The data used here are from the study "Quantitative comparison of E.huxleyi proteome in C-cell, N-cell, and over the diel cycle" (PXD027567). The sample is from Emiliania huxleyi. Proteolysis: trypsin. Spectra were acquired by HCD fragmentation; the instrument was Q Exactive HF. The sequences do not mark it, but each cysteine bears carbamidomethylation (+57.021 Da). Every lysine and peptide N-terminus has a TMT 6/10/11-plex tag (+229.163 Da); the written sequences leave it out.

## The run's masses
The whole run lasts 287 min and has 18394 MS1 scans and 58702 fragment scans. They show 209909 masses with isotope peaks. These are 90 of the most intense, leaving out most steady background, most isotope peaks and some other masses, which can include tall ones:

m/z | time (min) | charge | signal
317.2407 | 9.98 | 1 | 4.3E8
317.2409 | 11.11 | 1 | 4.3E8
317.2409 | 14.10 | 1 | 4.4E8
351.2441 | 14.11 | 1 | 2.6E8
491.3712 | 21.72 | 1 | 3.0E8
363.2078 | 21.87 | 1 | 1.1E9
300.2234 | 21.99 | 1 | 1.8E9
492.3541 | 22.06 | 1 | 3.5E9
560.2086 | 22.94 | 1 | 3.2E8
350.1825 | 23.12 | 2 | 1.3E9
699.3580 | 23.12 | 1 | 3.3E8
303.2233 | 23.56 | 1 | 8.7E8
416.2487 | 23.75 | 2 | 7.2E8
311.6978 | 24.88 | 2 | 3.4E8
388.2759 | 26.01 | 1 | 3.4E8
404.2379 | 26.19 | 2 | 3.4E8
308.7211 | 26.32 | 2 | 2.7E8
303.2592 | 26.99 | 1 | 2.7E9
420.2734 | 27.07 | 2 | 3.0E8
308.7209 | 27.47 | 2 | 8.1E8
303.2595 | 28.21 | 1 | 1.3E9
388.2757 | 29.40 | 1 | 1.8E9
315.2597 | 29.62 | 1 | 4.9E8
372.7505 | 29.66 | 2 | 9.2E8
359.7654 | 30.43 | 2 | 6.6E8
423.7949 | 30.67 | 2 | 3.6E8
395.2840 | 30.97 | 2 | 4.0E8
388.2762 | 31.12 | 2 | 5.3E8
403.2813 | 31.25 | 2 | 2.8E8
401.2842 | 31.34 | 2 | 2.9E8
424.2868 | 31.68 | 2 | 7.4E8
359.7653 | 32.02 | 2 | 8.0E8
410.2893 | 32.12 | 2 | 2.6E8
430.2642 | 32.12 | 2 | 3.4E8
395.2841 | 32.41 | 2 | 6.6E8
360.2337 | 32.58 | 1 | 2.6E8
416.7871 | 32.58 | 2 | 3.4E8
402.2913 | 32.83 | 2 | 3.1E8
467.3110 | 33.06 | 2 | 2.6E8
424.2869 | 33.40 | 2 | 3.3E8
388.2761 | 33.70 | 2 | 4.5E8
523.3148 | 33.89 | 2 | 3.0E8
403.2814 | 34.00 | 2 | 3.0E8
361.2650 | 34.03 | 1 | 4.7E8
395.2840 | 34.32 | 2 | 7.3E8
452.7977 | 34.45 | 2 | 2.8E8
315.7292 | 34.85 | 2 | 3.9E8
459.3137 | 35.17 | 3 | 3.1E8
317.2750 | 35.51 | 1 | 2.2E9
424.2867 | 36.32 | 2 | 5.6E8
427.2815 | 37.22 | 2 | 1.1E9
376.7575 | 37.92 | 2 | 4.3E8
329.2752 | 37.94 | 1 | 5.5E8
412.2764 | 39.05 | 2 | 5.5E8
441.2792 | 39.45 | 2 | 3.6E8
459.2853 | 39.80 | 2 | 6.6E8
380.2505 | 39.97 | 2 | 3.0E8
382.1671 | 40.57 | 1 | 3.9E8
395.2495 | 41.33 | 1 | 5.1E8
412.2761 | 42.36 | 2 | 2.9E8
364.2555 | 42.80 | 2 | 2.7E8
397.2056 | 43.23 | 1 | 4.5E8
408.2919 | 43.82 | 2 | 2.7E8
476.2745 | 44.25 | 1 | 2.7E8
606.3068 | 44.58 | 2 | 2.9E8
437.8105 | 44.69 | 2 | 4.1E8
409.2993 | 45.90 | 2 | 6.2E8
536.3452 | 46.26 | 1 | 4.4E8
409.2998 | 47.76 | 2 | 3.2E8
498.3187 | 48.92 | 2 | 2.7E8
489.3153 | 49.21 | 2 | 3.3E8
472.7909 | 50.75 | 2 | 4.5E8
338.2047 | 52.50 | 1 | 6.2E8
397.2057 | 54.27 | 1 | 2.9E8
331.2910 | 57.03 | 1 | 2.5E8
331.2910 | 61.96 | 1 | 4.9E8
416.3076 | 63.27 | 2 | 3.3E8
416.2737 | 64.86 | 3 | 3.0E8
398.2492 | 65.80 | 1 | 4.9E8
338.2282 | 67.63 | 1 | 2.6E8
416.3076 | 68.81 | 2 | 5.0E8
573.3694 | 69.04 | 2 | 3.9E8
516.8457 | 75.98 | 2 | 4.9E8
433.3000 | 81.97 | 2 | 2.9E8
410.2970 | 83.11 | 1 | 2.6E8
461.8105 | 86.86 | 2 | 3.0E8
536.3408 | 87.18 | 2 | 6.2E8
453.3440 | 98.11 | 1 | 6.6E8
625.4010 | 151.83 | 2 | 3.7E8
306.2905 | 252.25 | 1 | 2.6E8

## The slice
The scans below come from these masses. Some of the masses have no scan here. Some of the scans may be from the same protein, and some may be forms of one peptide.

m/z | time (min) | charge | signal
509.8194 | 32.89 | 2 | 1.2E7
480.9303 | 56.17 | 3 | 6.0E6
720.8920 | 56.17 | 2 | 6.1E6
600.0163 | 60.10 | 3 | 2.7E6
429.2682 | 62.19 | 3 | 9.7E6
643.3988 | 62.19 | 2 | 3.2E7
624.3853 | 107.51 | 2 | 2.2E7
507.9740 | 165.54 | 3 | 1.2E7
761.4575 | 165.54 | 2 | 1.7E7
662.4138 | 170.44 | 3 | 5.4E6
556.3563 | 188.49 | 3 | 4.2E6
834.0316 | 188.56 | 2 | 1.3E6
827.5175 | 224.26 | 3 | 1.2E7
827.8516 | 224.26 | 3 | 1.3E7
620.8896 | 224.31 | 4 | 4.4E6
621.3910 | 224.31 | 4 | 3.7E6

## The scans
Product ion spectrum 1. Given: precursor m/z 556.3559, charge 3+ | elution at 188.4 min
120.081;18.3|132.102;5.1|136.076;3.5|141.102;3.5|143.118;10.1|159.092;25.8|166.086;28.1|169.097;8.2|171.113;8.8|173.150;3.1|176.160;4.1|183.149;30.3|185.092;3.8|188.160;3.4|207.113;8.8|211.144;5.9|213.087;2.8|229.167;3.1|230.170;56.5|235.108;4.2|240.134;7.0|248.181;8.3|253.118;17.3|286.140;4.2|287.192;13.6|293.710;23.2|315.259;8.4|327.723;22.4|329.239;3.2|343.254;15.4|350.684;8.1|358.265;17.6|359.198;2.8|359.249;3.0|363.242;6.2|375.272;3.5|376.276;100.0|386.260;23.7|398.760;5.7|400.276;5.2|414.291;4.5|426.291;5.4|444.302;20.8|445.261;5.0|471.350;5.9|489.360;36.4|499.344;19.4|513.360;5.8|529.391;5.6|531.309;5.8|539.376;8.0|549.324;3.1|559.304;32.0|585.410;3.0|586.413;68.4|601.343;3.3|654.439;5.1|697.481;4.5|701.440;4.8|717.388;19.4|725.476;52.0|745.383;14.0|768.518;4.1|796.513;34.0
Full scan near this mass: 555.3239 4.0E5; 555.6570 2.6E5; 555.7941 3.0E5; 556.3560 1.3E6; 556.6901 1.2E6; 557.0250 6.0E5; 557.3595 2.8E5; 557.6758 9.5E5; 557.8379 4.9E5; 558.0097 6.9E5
Ion assignments: y1 +K at 376.276, y2 +I at 489.360, y3 +P at 586.413, y3(2+) at 293.710, y4 +D at 701.440, b1 +I at 343.254, b2 +T at 444.302, b4 +LP at 654.439, b5 +A at 725.476, b6 +A at 796.513, y1-18 at 358.265, y1-17 at 359.249, y2-18 at 471.350, b2-18 at 426.291, b3-18 at 539.376, a1 at 315.259, a3 at 529.391, a5 at 697.481, a6 at 768.518, internal PA-28 at 141.102, internal AV-28 at 143.118, internal PA at 169.097, internal AV at 171.113, internal LP-28 at 183.149, internal DP-28 at 185.092, internal LP at 211.144, internal DP at 213.087, internal PAA at 240.134, internal VAD at 286.140, tag ion at 230.170
Call: ITLPAAVADPIK
Reliability: near certain
Other contenders: none

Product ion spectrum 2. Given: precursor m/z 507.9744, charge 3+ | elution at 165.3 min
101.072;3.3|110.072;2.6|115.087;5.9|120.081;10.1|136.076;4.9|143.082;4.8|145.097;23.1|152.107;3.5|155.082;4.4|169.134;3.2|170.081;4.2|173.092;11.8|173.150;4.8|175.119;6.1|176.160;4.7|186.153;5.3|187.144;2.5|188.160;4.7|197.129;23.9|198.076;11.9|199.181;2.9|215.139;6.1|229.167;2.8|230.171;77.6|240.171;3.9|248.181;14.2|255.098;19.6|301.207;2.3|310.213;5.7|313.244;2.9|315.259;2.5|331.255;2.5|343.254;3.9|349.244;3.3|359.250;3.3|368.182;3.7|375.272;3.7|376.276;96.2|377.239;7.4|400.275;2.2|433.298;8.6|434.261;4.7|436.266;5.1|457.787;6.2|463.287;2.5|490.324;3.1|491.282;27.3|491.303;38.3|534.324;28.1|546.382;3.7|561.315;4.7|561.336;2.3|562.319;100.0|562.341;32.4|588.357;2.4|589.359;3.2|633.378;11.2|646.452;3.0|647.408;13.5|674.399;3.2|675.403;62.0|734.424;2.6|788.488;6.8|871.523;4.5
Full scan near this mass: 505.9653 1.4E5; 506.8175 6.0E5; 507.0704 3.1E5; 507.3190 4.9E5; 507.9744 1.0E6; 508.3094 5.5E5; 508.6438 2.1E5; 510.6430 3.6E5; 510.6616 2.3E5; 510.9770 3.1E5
Ion assignments: y1 +K at 376.276, y2 +D at 491.303, y3 +A at 562.341, y4 +A at 633.378, y5 +T at 734.424, b1 +F at 377.239, b2 +G at 434.261, b3 +G at 491.282, b4 +A at 562.319, b5 +L at 675.403, b6 +L at 788.488, y1-17 at 359.250, b7-18 at 871.523, a1 at 349.244, a3 at 463.287, a4 at 534.324, a5 at 647.408, internal AA-28 at 115.087, internal AA at 143.082, internal TA-28 at 145.097, internal TA-18 at 155.082, internal TA at 173.092, internal LT-28 at 187.144, internal LT-18 at 197.129, internal LT at 215.139, immonium F at 120.081, tag ion at 230.171
Call: FGGALLTAADK
Reliability: near certain
Other contenders: none

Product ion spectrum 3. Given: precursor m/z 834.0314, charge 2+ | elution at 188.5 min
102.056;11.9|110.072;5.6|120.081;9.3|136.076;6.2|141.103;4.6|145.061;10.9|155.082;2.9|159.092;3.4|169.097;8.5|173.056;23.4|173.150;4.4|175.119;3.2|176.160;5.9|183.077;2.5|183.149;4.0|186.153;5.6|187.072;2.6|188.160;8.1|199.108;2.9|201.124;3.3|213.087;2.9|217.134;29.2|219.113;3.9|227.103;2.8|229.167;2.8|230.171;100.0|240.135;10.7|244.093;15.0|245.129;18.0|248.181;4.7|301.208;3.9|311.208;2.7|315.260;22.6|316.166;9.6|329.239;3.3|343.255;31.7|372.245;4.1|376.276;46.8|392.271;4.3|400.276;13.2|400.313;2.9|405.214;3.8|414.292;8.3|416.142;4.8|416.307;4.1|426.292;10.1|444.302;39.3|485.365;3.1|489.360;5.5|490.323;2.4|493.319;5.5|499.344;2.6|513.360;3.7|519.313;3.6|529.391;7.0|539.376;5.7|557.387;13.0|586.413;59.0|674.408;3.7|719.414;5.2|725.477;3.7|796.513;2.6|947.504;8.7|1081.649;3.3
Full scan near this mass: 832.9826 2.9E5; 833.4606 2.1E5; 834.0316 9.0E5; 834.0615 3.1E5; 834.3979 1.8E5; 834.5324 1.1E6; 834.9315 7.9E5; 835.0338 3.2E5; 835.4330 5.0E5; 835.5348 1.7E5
The same neutral mass as scan 1, at another charge and at about the same time. Shared peaks include that scan's b1, b2, b5, b6, y1, y2 and y3.
Ion assignments: y1 +K at 376.276, y2 +I at 489.360, y3 +P at 586.413, b1 +I at 343.255, b2 +T at 444.302, b3 +L at 557.387, b5 +PA at 725.477, b6 +A at 796.513, b9 +VAD at 1081.649, b2-18 at 426.292, b3-18 at 539.376, a1 at 315.260, a2 at 416.307, a3 at 529.391, internal PAA at 240.135, tag ion at 230.171
Call: ITLPAAVADPIK
Reliability: near certain
Other contenders: none

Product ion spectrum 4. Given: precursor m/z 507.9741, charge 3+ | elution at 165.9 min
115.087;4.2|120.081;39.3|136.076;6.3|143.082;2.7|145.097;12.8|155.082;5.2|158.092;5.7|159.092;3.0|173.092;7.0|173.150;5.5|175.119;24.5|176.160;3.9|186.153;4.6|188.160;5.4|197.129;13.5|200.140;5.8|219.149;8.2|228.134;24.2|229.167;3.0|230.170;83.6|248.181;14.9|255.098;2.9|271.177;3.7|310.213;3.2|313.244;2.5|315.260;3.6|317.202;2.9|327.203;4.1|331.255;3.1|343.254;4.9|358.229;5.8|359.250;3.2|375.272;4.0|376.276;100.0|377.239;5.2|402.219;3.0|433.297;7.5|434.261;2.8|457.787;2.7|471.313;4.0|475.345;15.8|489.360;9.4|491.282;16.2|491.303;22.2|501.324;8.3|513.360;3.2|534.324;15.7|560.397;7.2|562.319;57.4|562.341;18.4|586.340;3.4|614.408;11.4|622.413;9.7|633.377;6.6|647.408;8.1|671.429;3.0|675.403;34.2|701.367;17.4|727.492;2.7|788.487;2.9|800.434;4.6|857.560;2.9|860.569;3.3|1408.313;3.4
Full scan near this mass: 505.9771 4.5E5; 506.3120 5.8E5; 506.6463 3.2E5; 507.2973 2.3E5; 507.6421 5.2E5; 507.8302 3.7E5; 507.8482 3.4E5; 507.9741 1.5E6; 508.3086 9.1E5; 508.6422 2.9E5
Same precursor as scan 2. Shared peaks include scan 2's b3, b4, b5, b6, y1, y2, y3 and y4.
Ion assignments: y1 +K at 376.276, y2 +D at 491.303, y3 +A at 562.341, y4 +A at 633.377, b1 +F at 377.239, b2 +G at 434.261, b3 +G at 491.282, b4 +A at 562.319, b5 +L at 675.403, b6 +L at 788.487, y1-17 at 359.250, a4 at 534.324, a5 at 647.408, internal AA-28 at 115.087, internal AA at 143.082, internal TA-28 at 145.097, internal TA-18 at 155.082, internal TA at 173.092, immonium F at 120.081, tag ion at 230.170
Call: FGGALLTAADK
Reliability: near certain
Other contenders: none

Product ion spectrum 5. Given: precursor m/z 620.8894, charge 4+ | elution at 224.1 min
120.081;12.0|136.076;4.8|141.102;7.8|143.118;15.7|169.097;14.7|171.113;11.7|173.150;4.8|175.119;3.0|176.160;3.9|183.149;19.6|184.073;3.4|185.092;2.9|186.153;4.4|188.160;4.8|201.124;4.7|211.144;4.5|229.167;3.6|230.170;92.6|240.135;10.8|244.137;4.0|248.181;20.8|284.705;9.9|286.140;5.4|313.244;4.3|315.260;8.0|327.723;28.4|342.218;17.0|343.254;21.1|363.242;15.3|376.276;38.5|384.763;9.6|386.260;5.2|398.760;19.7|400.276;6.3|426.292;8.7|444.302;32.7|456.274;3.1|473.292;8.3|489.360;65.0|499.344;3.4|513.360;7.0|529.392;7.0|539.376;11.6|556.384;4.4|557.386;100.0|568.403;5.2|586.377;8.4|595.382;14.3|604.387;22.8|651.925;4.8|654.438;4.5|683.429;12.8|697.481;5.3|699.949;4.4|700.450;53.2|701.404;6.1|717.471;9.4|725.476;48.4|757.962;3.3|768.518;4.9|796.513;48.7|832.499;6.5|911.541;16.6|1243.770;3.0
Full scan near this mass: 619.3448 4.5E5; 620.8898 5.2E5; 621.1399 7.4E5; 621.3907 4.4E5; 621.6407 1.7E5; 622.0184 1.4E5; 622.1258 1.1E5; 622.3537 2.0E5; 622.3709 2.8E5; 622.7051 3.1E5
Compared with scan 3, this peptide measures about 813.48 Da heavier. Recurring here: scan 3's b1, b2, b3, b5, b6, y1 and y2.
Ion assignments: y1 +K at 376.276, y2 +L at 489.360, y3 +D at 604.387, y4 +L at 717.471, y5 +D at 832.499, y6(2+) +K at 595.382, y7(2+) +I at 651.925, y8(2+) +P at 700.450, y9(2+) +D at 757.962, b1 +I at 343.254, b2 +T at 444.302, b3 +L at 557.386, b4 +P at 654.438, b5 +A at 725.476, b6 +A at 796.513, y3-18 at 586.377, b2-18 at 426.292, b3-18 at 539.376, a1 at 315.260, a3 at 529.392, a5 at 697.481, a6 at 768.518, internal PA-28 at 141.102, internal AV-28 at 143.118, internal PA at 169.097, internal AV at 171.113, internal LP-28 at 183.149, internal LP at 211.144, internal PAA at 240.135, internal VAD at 286.140, internal KD at 473.292, internal PIK at 568.403, internal DPIK at 683.429, internal KDLD at 701.404, internal PIKDLD at 911.541, tag ion at 230.170
Call: ITLPAAVADPIKDLDLK
Reliability: near certain
Other contenders: none

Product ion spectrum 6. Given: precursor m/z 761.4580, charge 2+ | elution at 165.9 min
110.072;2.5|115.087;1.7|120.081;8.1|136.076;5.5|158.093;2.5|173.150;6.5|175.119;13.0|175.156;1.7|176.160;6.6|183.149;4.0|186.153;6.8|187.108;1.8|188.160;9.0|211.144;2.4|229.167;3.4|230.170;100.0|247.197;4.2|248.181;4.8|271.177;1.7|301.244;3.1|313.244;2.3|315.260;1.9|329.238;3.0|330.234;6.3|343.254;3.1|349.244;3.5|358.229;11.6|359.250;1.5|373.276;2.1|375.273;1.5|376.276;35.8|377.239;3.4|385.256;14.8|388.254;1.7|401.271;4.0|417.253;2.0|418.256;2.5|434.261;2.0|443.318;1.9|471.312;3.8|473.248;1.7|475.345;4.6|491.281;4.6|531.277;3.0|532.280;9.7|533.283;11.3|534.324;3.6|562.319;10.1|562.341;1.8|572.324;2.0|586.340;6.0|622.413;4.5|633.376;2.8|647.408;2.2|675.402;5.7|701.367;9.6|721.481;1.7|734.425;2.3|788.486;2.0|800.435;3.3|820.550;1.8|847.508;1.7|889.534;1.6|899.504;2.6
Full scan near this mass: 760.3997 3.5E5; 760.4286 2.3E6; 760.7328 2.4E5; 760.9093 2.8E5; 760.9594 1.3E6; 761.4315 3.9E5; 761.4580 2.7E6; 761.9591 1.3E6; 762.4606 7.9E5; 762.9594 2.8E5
The same neutral mass as scan 2, at another charge. Shared peaks include that scan's b3, b4, b5, b6, y1, y3, y4 and y5.
Ion assignments: y1 +K at 376.276, y3 +AD at 562.341, y4 +A at 633.376, y5 +T at 734.425, y6 +L at 847.508, b1 +F at 377.239, b2 +G at 434.261, b3 +G at 491.281, b4 +A at 562.319, b5 +L at 675.402, b6 +L at 788.486, b7 +T at 889.534, y1-17 at 359.250, a1 at 349.244, a4 at 534.324, a5 at 647.408, immonium F at 120.081, tag ion at 230.170
Call: FGGALLTAADK
Reliability: near certain
Other contenders: none

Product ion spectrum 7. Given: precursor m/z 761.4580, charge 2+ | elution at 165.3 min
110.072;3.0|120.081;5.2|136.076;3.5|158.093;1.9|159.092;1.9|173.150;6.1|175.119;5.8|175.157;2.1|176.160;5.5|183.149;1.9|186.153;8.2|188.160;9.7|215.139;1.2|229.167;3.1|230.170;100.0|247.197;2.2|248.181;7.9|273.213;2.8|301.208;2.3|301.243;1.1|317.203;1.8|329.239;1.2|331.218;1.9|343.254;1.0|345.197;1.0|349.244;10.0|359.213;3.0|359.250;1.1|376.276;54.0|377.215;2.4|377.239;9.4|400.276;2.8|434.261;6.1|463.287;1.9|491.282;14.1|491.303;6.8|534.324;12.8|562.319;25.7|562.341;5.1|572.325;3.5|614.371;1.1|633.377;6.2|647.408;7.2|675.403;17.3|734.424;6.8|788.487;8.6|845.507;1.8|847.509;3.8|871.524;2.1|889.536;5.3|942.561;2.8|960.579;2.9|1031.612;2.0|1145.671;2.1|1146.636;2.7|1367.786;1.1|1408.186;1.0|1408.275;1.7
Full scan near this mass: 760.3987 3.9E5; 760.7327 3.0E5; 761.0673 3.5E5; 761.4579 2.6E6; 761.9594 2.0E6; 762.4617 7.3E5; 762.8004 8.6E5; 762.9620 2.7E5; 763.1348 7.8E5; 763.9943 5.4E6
Same precursor as scan 6. Shared peaks include scan 6's b5, b6, b7, y1, y3, y4, y5 and y6.
Ion assignments: y1 +K at 376.276, y2 +D at 491.303, y3 +A at 562.341, y4 +A at 633.377, y5 +T at 734.424, y6 +L at 847.509, y10 at 1145.671, b1 +F at 377.239, b2 +G at 434.261, b3 +G at 491.282, b4 +A at 562.319, b5 +L at 675.403, b6 +L at 788.487, b7 +T at 889.536, b8 +A at 960.579, b9 +A at 1031.612, b10 +D at 1146.636, y1-17 at 359.250, b7-18 at 871.524, b8-18 at 942.561, a1 at 349.244, a3 at 463.287, a4 at 534.324, a5 at 647.408, internal LT at 215.139, immonium F at 120.081, tag ion at 230.170
Call: FGGALLTAADK
Reliability: near certain
Other contenders: none

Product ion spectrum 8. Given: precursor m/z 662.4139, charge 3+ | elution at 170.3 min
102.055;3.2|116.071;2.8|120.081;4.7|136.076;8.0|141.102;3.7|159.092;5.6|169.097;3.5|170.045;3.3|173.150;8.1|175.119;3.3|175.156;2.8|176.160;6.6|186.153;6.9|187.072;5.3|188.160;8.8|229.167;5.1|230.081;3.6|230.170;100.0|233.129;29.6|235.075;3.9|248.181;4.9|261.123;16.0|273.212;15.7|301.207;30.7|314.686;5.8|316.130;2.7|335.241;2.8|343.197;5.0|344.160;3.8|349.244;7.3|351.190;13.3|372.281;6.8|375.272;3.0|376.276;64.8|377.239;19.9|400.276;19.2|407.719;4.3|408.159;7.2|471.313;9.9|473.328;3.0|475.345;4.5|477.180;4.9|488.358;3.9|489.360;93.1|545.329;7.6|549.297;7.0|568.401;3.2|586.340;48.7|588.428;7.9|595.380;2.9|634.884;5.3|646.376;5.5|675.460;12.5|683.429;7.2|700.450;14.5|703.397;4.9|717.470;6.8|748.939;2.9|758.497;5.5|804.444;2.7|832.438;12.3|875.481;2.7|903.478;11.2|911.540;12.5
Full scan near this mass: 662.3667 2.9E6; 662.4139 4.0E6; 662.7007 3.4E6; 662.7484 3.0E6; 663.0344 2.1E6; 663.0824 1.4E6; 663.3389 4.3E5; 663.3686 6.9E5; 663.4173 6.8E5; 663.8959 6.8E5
Against scan 5, the neutral mass is about 495.31 Da lighter. Shared peaks include scan 5's y1, y2, y4, y6(2+) and y8(2+). Shifted by that mass: that scan's b6 to 301.207 (b1 here).
Ion assignments: y1 +K at 376.276, y2 +L at 489.360, y4 +LD at 717.470, y6(2+) +KD at 595.380, y8(2+) +PI at 700.450, b1 +A at 301.207, b2 +V at 400.276, b3 +A at 471.313, b4 +D at 586.340, b8(2+) at 634.884, b10(2+) +LD at 748.939, a1 at 273.212, a2 at 372.281, internal AD at 187.072, internal PIK at 568.401, internal DPIK at 683.429, internal PIKDLD at 911.540, tag ion at 230.170
Call: AVADPIKDLDLK
Reliability: near certain
Other contenders: none

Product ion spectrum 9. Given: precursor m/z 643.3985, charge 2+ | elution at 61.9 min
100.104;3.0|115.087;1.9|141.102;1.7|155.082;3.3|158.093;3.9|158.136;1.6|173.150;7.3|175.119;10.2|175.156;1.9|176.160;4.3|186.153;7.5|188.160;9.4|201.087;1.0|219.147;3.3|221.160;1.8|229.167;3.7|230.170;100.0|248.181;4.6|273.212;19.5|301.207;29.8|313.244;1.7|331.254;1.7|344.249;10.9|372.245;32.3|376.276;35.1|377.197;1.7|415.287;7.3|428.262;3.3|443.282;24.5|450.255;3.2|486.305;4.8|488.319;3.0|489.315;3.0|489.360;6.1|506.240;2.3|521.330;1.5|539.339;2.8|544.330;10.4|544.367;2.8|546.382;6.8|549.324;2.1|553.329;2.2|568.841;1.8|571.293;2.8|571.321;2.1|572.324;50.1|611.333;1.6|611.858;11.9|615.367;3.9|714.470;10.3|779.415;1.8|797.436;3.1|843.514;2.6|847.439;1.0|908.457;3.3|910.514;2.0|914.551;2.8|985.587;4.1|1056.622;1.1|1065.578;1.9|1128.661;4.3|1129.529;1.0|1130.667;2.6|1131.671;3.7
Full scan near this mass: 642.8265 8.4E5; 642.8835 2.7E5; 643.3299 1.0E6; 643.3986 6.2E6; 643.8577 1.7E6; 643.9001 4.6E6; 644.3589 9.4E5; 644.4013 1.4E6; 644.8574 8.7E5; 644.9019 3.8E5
Ion assignments: y1 +K at 376.276, y2 +L at 489.360, y3 +G at 546.382, y5 +AP at 714.470, y6 +E at 843.514, y7 +A at 914.551, y8 +A at 985.587, b1 +A at 301.207, b2 +A at 372.245, b3 +A at 443.282, b4 +E at 572.324, b7 +APG at 797.436, b8 +L at 910.514, a1 at 273.212, a2 at 344.249, a3 at 415.287, a4 at 544.330, internal PG at 155.082, internal AE at 201.087, tag ion at 230.170
Call: AAAEAPGLK
Reliability: near certain
Other contenders: none

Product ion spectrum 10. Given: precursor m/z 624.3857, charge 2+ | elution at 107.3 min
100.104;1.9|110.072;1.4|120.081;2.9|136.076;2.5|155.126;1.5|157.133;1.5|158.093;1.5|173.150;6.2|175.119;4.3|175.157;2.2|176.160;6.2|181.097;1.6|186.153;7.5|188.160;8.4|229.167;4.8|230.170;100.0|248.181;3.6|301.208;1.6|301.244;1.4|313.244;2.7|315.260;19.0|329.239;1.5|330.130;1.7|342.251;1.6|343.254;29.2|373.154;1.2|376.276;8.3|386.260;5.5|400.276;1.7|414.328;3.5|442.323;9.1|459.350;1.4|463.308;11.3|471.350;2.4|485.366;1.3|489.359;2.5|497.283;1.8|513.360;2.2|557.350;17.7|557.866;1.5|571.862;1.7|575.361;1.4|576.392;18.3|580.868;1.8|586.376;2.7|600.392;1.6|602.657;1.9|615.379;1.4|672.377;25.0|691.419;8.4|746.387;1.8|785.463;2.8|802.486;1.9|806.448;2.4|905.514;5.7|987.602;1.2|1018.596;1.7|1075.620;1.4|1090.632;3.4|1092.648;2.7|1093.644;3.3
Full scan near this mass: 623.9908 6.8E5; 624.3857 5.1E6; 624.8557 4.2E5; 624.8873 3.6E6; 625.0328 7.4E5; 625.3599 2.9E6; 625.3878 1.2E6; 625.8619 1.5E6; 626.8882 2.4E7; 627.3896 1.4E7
Ion assignments: y2 +KS at 463.308, y3 +I at 576.392, y4 +D at 691.419, y5 +D at 806.448, y6 +V at 905.514, b1 +L at 343.254, b2 +V at 442.323, b3 +D at 557.350, b4 +D at 672.377, b5 +I at 785.463, b6(2+) +K at 571.862, a1 at 315.260, a2 at 414.328, p-18(2+) at 615.379, internal VDD at 330.130, internal IK at 471.350, internal DIK at 586.376, tag ion at 230.170
Call: LVDDIKS
Reliability: near certain
Other contenders: none

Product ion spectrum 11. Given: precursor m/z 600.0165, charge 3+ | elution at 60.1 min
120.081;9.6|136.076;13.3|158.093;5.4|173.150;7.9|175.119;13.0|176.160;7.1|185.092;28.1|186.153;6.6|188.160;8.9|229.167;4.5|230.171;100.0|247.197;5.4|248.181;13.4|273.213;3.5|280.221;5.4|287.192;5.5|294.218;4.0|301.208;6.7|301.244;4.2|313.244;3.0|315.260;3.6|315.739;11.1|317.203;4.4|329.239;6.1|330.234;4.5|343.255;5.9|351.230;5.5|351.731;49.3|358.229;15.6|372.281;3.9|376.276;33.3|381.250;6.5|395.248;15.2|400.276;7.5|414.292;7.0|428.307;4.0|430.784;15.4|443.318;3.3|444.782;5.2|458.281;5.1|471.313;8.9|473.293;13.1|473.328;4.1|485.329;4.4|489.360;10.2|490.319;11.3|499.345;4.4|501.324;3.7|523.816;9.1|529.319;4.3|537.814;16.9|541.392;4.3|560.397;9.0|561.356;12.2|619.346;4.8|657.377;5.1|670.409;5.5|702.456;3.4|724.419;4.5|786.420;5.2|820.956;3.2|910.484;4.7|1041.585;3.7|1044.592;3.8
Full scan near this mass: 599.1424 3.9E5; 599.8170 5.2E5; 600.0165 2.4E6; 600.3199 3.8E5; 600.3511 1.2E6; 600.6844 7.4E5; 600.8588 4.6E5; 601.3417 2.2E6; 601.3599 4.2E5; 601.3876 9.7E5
Ion assignments: y1 +K at 376.276, y2 +N at 490.319, y3 +A at 561.356, y4 +Y at 724.419, y6 +GE at 910.484, b1(2+) +K at 294.218, b2 +D at 702.456, b2(2+) at 351.731, b3(2+) +S at 395.248, b4(2+) +V at 444.782, b5(2+) +G at 473.293, b6(2+) +E at 537.814, b7(2+) +Y at 619.346, immonium Y at 136.076, tag ion at 230.171
Call: KDSVGEYANK
Reliability: near certain
Other contenders: none

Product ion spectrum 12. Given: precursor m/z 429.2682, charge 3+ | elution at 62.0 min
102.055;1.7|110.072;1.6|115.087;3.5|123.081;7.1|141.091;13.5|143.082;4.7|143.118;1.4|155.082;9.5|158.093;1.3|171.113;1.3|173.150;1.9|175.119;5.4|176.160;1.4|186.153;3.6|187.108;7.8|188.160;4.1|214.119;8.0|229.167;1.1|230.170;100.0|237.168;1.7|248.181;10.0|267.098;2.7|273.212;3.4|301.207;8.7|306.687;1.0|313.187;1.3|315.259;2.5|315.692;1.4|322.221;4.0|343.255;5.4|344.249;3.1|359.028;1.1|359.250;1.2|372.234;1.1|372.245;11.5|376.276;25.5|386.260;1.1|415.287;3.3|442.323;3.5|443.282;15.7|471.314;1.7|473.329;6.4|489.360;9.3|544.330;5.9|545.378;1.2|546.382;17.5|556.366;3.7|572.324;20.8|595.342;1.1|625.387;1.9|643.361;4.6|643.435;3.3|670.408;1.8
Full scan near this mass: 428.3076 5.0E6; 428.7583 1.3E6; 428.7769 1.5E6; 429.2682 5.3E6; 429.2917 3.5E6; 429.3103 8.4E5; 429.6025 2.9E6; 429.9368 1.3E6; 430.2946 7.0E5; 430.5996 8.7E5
Same neutral mass as scan 9, in a different charge state and at about the same time. Shared peaks include scan 9's b1, b2, b3, b4, y1, y2 and y3.
Ion assignments: y1 +K at 376.276, y2 +L at 489.360, y3 +G at 546.382, y4 +P at 643.435, y4(2+) at 322.221, b1 +A at 301.207, b2 +A at 372.245, b3 +A at 443.282, b4 +E at 572.324, b5 +A at 643.361, y1-17 at 359.250, a1 at 273.212, a2 at 344.249, a3 at 415.287, a4 at 544.330, immonium E at 102.055, tag ion at 230.170
Call: AAAEAPGLK
Reliability: near certain
Other contenders: none

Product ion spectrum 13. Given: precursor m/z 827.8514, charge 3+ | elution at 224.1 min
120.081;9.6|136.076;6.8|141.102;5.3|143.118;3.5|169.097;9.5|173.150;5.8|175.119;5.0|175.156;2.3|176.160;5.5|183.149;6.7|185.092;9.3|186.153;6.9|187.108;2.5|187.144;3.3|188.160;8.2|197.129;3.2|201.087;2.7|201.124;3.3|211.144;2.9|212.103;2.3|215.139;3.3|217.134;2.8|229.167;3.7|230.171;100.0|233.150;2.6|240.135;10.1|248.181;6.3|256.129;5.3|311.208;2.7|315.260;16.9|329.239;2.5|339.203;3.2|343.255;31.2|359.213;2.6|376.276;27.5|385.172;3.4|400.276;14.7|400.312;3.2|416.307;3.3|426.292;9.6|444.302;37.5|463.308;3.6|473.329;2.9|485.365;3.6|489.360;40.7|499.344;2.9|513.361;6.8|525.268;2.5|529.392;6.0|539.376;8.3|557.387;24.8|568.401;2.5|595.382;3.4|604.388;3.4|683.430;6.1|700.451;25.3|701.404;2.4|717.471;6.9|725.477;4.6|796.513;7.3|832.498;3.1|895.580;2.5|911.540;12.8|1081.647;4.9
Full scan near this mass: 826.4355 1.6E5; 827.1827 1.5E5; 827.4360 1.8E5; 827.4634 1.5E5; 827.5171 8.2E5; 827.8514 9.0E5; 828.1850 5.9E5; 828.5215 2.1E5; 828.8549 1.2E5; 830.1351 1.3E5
Ion assignments: y1 +K at 376.276, y2 +L at 489.360, y3 +D at 604.388, y4 +L at 717.471, y5 +D at 832.498, y6(2+) +K at 595.382, y8(2+) +PI at 700.451, b1 +I at 343.255, b2 +T at 444.302, b3 +L at 557.387, b5 +PA at 725.477, b6 +A at 796.513, b7 +V at 895.580, b9 +AD at 1081.647, b2-18 at 426.292, b3-18 at 539.376, a1 at 315.260, a2 at 416.307, a3 at 529.392, internal PA-28 at 141.102, internal PA at 169.097, internal LP-28 at 183.149, internal TL-28 at 187.144, internal TL-18 at 197.129, internal LP at 211.144, internal TL at 215.139, internal PAA at 240.135, internal PAAV at 339.203, internal PAAVAD at 525.268, internal PIK at 568.401, internal DPIK at 683.430, internal KDLD at 701.404, internal PIKDLD at 911.540, tag ion at 230.171
Call: ITLPAAVADPIKDLDLK with an M+1 precursor
Reliability: near certain
Other contenders: none

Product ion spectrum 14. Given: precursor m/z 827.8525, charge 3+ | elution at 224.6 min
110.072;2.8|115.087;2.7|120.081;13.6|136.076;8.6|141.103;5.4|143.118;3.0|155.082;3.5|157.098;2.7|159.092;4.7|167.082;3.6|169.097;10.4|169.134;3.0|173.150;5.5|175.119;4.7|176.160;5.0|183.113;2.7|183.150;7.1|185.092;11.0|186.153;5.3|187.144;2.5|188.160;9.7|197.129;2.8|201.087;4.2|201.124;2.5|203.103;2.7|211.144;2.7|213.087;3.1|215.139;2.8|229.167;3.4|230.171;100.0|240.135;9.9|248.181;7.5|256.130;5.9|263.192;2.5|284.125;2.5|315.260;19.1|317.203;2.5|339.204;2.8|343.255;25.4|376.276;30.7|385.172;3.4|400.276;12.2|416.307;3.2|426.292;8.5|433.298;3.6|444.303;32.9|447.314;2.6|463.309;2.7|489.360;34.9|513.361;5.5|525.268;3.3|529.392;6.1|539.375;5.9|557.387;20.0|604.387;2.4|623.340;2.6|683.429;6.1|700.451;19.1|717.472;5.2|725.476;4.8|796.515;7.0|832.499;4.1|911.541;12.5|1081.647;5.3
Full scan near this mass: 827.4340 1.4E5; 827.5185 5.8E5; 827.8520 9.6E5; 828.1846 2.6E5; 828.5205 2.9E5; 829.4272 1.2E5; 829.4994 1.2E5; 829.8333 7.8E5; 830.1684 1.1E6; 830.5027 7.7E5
Ion assignments: y1 +K at 376.276, y2 +L at 489.360, y3 +D at 604.387, y4 +L at 717.472, y5 +D at 832.499, y8(2+) +PIK at 700.451, b1 +I at 343.255, b2 +T at 444.303, b3 +L at 557.387, b5 +PA at 725.476, b6 +A at 796.515, b9 +VAD at 1081.647, b2-18 at 426.292, b3-18 at 539.375, a1 at 315.260, a2 at 416.307, a3 at 529.392, internal PA-28 at 141.103, internal PA at 169.097, internal LP-28 at 183.150, internal DP-28 at 185.092, internal TL-28 at 187.144, internal TL-18 at 197.129, internal LP at 211.144, internal DP at 213.087, internal TL at 215.139, internal PAA at 240.135, internal ADP at 284.125, internal PAAV at 339.204, internal PAAVAD at 525.268, internal DPIK at 683.429, internal PIKDLD at 911.541, tag ion at 230.171
Call: ITLPAAVADPIKDLDLK with an M+1 precursor
Reliability: near certain
Other contenders: none

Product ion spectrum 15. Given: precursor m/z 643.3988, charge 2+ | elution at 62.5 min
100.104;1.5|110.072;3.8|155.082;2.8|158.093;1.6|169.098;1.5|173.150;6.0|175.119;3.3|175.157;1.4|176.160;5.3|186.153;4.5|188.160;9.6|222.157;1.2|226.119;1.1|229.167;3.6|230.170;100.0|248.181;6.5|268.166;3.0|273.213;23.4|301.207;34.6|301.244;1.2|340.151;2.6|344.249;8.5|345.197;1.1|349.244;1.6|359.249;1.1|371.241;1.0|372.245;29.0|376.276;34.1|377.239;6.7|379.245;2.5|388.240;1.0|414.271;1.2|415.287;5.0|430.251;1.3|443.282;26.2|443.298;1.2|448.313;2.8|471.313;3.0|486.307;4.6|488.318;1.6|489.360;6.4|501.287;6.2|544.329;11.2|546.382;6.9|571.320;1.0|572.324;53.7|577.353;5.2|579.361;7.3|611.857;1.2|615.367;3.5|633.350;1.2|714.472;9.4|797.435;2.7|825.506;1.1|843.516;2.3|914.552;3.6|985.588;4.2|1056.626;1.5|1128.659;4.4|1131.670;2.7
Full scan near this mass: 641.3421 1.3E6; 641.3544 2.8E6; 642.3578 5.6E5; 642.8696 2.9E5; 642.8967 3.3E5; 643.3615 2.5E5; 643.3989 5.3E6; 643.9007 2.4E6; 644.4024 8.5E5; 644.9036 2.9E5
Same neutral mass as scan 12, in a different charge state and at about the same time. The peaks in common include that scan's b1, b2, b3, b4, y1, y2 and y3.
Ion assignments: y1 +K at 376.276, y2 +L at 489.360, y3 +G at 546.382, y5 +AP at 714.472, y6 +E at 843.516, y7 +A at 914.552, y8 +A at 985.588, b1 +A at 301.207, b2 +A at 372.245, b3 +A at 443.282, b4 +E at 572.324, b7 +APG at 797.435, y1-17 at 359.249, y6-18 at 825.506, a1 at 273.213, a2 at 344.249, a3 at 415.287, a4 at 544.329, internal PG at 155.082, internal AP at 169.098, internal APG at 226.119, internal PGL at 268.166, tag ion at 230.170
Call: AAAEAPGLK
Reliability: near certain
Other contenders: none

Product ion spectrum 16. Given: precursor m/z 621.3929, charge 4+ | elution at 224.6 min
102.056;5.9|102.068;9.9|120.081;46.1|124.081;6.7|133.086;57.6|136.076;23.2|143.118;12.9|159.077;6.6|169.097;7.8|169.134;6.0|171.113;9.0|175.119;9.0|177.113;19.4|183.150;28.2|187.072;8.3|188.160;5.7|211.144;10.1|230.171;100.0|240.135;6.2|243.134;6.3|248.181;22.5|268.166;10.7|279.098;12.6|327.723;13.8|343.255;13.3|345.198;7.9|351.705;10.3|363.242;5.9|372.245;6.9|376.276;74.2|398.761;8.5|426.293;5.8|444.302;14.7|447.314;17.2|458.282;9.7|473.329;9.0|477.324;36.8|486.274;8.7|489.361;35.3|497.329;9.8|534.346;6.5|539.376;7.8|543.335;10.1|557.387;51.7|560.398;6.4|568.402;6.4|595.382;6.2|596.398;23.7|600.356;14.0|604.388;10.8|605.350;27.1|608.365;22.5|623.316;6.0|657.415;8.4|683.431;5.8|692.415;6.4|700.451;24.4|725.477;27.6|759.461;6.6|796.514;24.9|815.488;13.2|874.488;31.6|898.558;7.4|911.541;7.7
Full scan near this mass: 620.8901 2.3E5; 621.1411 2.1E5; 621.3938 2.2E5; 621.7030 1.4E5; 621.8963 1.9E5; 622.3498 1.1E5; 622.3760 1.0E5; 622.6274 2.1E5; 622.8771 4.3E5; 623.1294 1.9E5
Ion assignments: y1 +K at 376.276, y2 +L at 489.361, y3 +D at 604.388, y6(2+) +KDL at 595.382, y8(2+) +PI at 700.451, b1 +I at 343.255, b2 +T at 444.302, b3 +L at 557.387, b5 +PA at 725.477, b6 +A at 796.514, b2-18 at 426.293, b3-18 at 539.376, internal PAA at 240.135, internal PIK at 568.402, internal DPIK at 683.431, internal PIKDLD at 911.541, tag ion at 230.171
Call: ITLPAAVADPIKDLDLK with an M+2 precursor
Reliability: near certain
Other contenders: none

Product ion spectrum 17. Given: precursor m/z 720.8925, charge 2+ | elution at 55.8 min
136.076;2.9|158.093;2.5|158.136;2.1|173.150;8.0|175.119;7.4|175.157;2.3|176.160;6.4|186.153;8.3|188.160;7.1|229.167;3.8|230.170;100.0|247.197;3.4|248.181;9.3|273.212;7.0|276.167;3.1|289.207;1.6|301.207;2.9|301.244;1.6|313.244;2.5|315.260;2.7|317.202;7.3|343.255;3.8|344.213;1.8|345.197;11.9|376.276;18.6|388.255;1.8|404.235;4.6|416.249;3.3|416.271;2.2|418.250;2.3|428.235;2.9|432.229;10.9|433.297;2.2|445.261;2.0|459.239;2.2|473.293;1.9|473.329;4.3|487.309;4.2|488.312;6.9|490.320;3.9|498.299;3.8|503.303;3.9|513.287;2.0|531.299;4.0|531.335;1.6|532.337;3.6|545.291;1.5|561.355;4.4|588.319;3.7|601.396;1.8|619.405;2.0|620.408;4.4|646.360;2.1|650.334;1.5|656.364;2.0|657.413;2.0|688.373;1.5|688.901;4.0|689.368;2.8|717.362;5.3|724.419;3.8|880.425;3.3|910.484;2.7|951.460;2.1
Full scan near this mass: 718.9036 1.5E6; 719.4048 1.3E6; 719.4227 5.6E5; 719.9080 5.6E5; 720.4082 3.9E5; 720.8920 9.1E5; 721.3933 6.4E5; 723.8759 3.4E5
Against scan 11, the neutral mass is about 357.26 Da lighter. The peaks in common include scan 11's y1, y2, y3, y4 and y6. Moved by the same mass: scan 11's b2 to 345.197 (b1 here).
Ion assignments: y1 +K at 376.276, y2 +N at 490.320, y3 +A at 561.355, y4 +Y at 724.419, y6 +GE at 910.484, b1 +D at 345.197, b2 +S at 432.229, b3 +V at 531.299, b4 +G at 588.319, b5 +E at 717.362, b6 +Y at 880.425, b7 +A at 951.460, y2-17 at 473.293, b3-18 at 513.287, a1 at 317.202, a2 at 404.235, a3 at 503.303, a5 at 689.368, immonium Y at 136.076, tag ion at 230.170
Call: DSVGEYANK
Reliability: near certain
Other contenders: none

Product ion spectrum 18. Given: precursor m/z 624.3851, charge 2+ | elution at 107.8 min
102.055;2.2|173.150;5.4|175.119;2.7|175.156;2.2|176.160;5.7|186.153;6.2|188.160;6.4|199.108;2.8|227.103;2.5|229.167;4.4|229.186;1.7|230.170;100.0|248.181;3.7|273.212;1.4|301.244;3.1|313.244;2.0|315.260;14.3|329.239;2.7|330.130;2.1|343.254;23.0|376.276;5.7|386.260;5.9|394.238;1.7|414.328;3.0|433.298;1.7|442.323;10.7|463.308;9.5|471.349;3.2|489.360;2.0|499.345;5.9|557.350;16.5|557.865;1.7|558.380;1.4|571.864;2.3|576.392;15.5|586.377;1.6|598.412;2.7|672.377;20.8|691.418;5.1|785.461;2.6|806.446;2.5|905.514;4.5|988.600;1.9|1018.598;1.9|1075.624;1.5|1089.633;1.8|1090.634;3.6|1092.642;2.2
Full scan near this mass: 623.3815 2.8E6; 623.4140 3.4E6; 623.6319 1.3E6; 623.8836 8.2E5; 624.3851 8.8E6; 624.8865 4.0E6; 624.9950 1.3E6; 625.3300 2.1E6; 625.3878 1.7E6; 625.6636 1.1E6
The same precursor as scan 10. The peaks in common include that scan's b4, b5, b6(2+), y2, y3, y4, y5 and y6.
Ion assignments: y2 +KS at 463.308, y3 +I at 576.392, y4 +D at 691.418, y5 +D at 806.446, y6 +V at 905.514, b1 +L at 343.254, b2 +V at 442.323, b3 +D at 557.350, b4 +D at 672.377, b5 +I at 785.461, b6(2+) +K at 571.864, y3-18 at 558.380, a1 at 315.260, a2 at 414.328, internal VDD at 330.130, internal DIK at 586.377, tag ion at 230.170
Call: LVDDIKS
Reliability: near certain
Other contenders: none

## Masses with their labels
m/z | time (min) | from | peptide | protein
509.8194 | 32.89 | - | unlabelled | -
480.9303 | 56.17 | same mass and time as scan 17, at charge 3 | DSVGEYANK | Uncharacterized protein (A0A7S3VZN4)
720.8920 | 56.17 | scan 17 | DSVGEYANK | Uncharacterized protein (A0A7S3VZN4)
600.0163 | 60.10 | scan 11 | KDSVGEYANK | Uncharacterized protein (A0A7S3VZN4)
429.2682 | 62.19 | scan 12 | AAAEAPGLK | Uncharacterized protein (A0A7S3VZN4)
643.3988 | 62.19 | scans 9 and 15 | AAAEAPGLK | Uncharacterized protein (A0A7S3VZN4)
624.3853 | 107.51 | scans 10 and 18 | LVDDIKS | Uncharacterized protein (A0A7S3VZN4)
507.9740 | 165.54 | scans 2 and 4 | FGGALLTAADK | Uncharacterized protein (A0A7S3VZN4)
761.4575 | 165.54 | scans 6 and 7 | FGGALLTAADK | Uncharacterized protein (A0A7S3VZN4)
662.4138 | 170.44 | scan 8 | AVADPIKDLDLK | Uncharacterized protein (A0A7S3VZN4)
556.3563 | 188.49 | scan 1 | ITLPAAVADPIK | Uncharacterized protein (A0A7S3VZN4)
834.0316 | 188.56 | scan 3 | ITLPAAVADPIK | Uncharacterized protein (A0A7S3VZN4)
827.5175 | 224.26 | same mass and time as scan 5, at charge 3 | ITLPAAVADPIKDLDLK | Uncharacterized protein (A0A7S3VZN4)
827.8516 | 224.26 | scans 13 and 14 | ITLPAAVADPIKDLDLK with an M+1 precursor | Uncharacterized protein (A0A7S3VZN4)
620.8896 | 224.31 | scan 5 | ITLPAAVADPIKDLDLK | Uncharacterized protein (A0A7S3VZN4)
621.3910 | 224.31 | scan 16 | ITLPAAVADPIKDLDLK with an M+2 precursor | Uncharacterized protein (A0A7S3VZN4)

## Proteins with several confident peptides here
- Scans 1, 2, 3, 4, 5, 6, 7, 8, 9, 10, 11, 12, 13, 14, 15, 16, 17 and 18: 8 peptides of Uncharacterized protein (EHUX00137_LOCUS3172, A0A7S3VZN4). These scans cover residues 41-57, 114-143 and 149-155 of its 155 residues.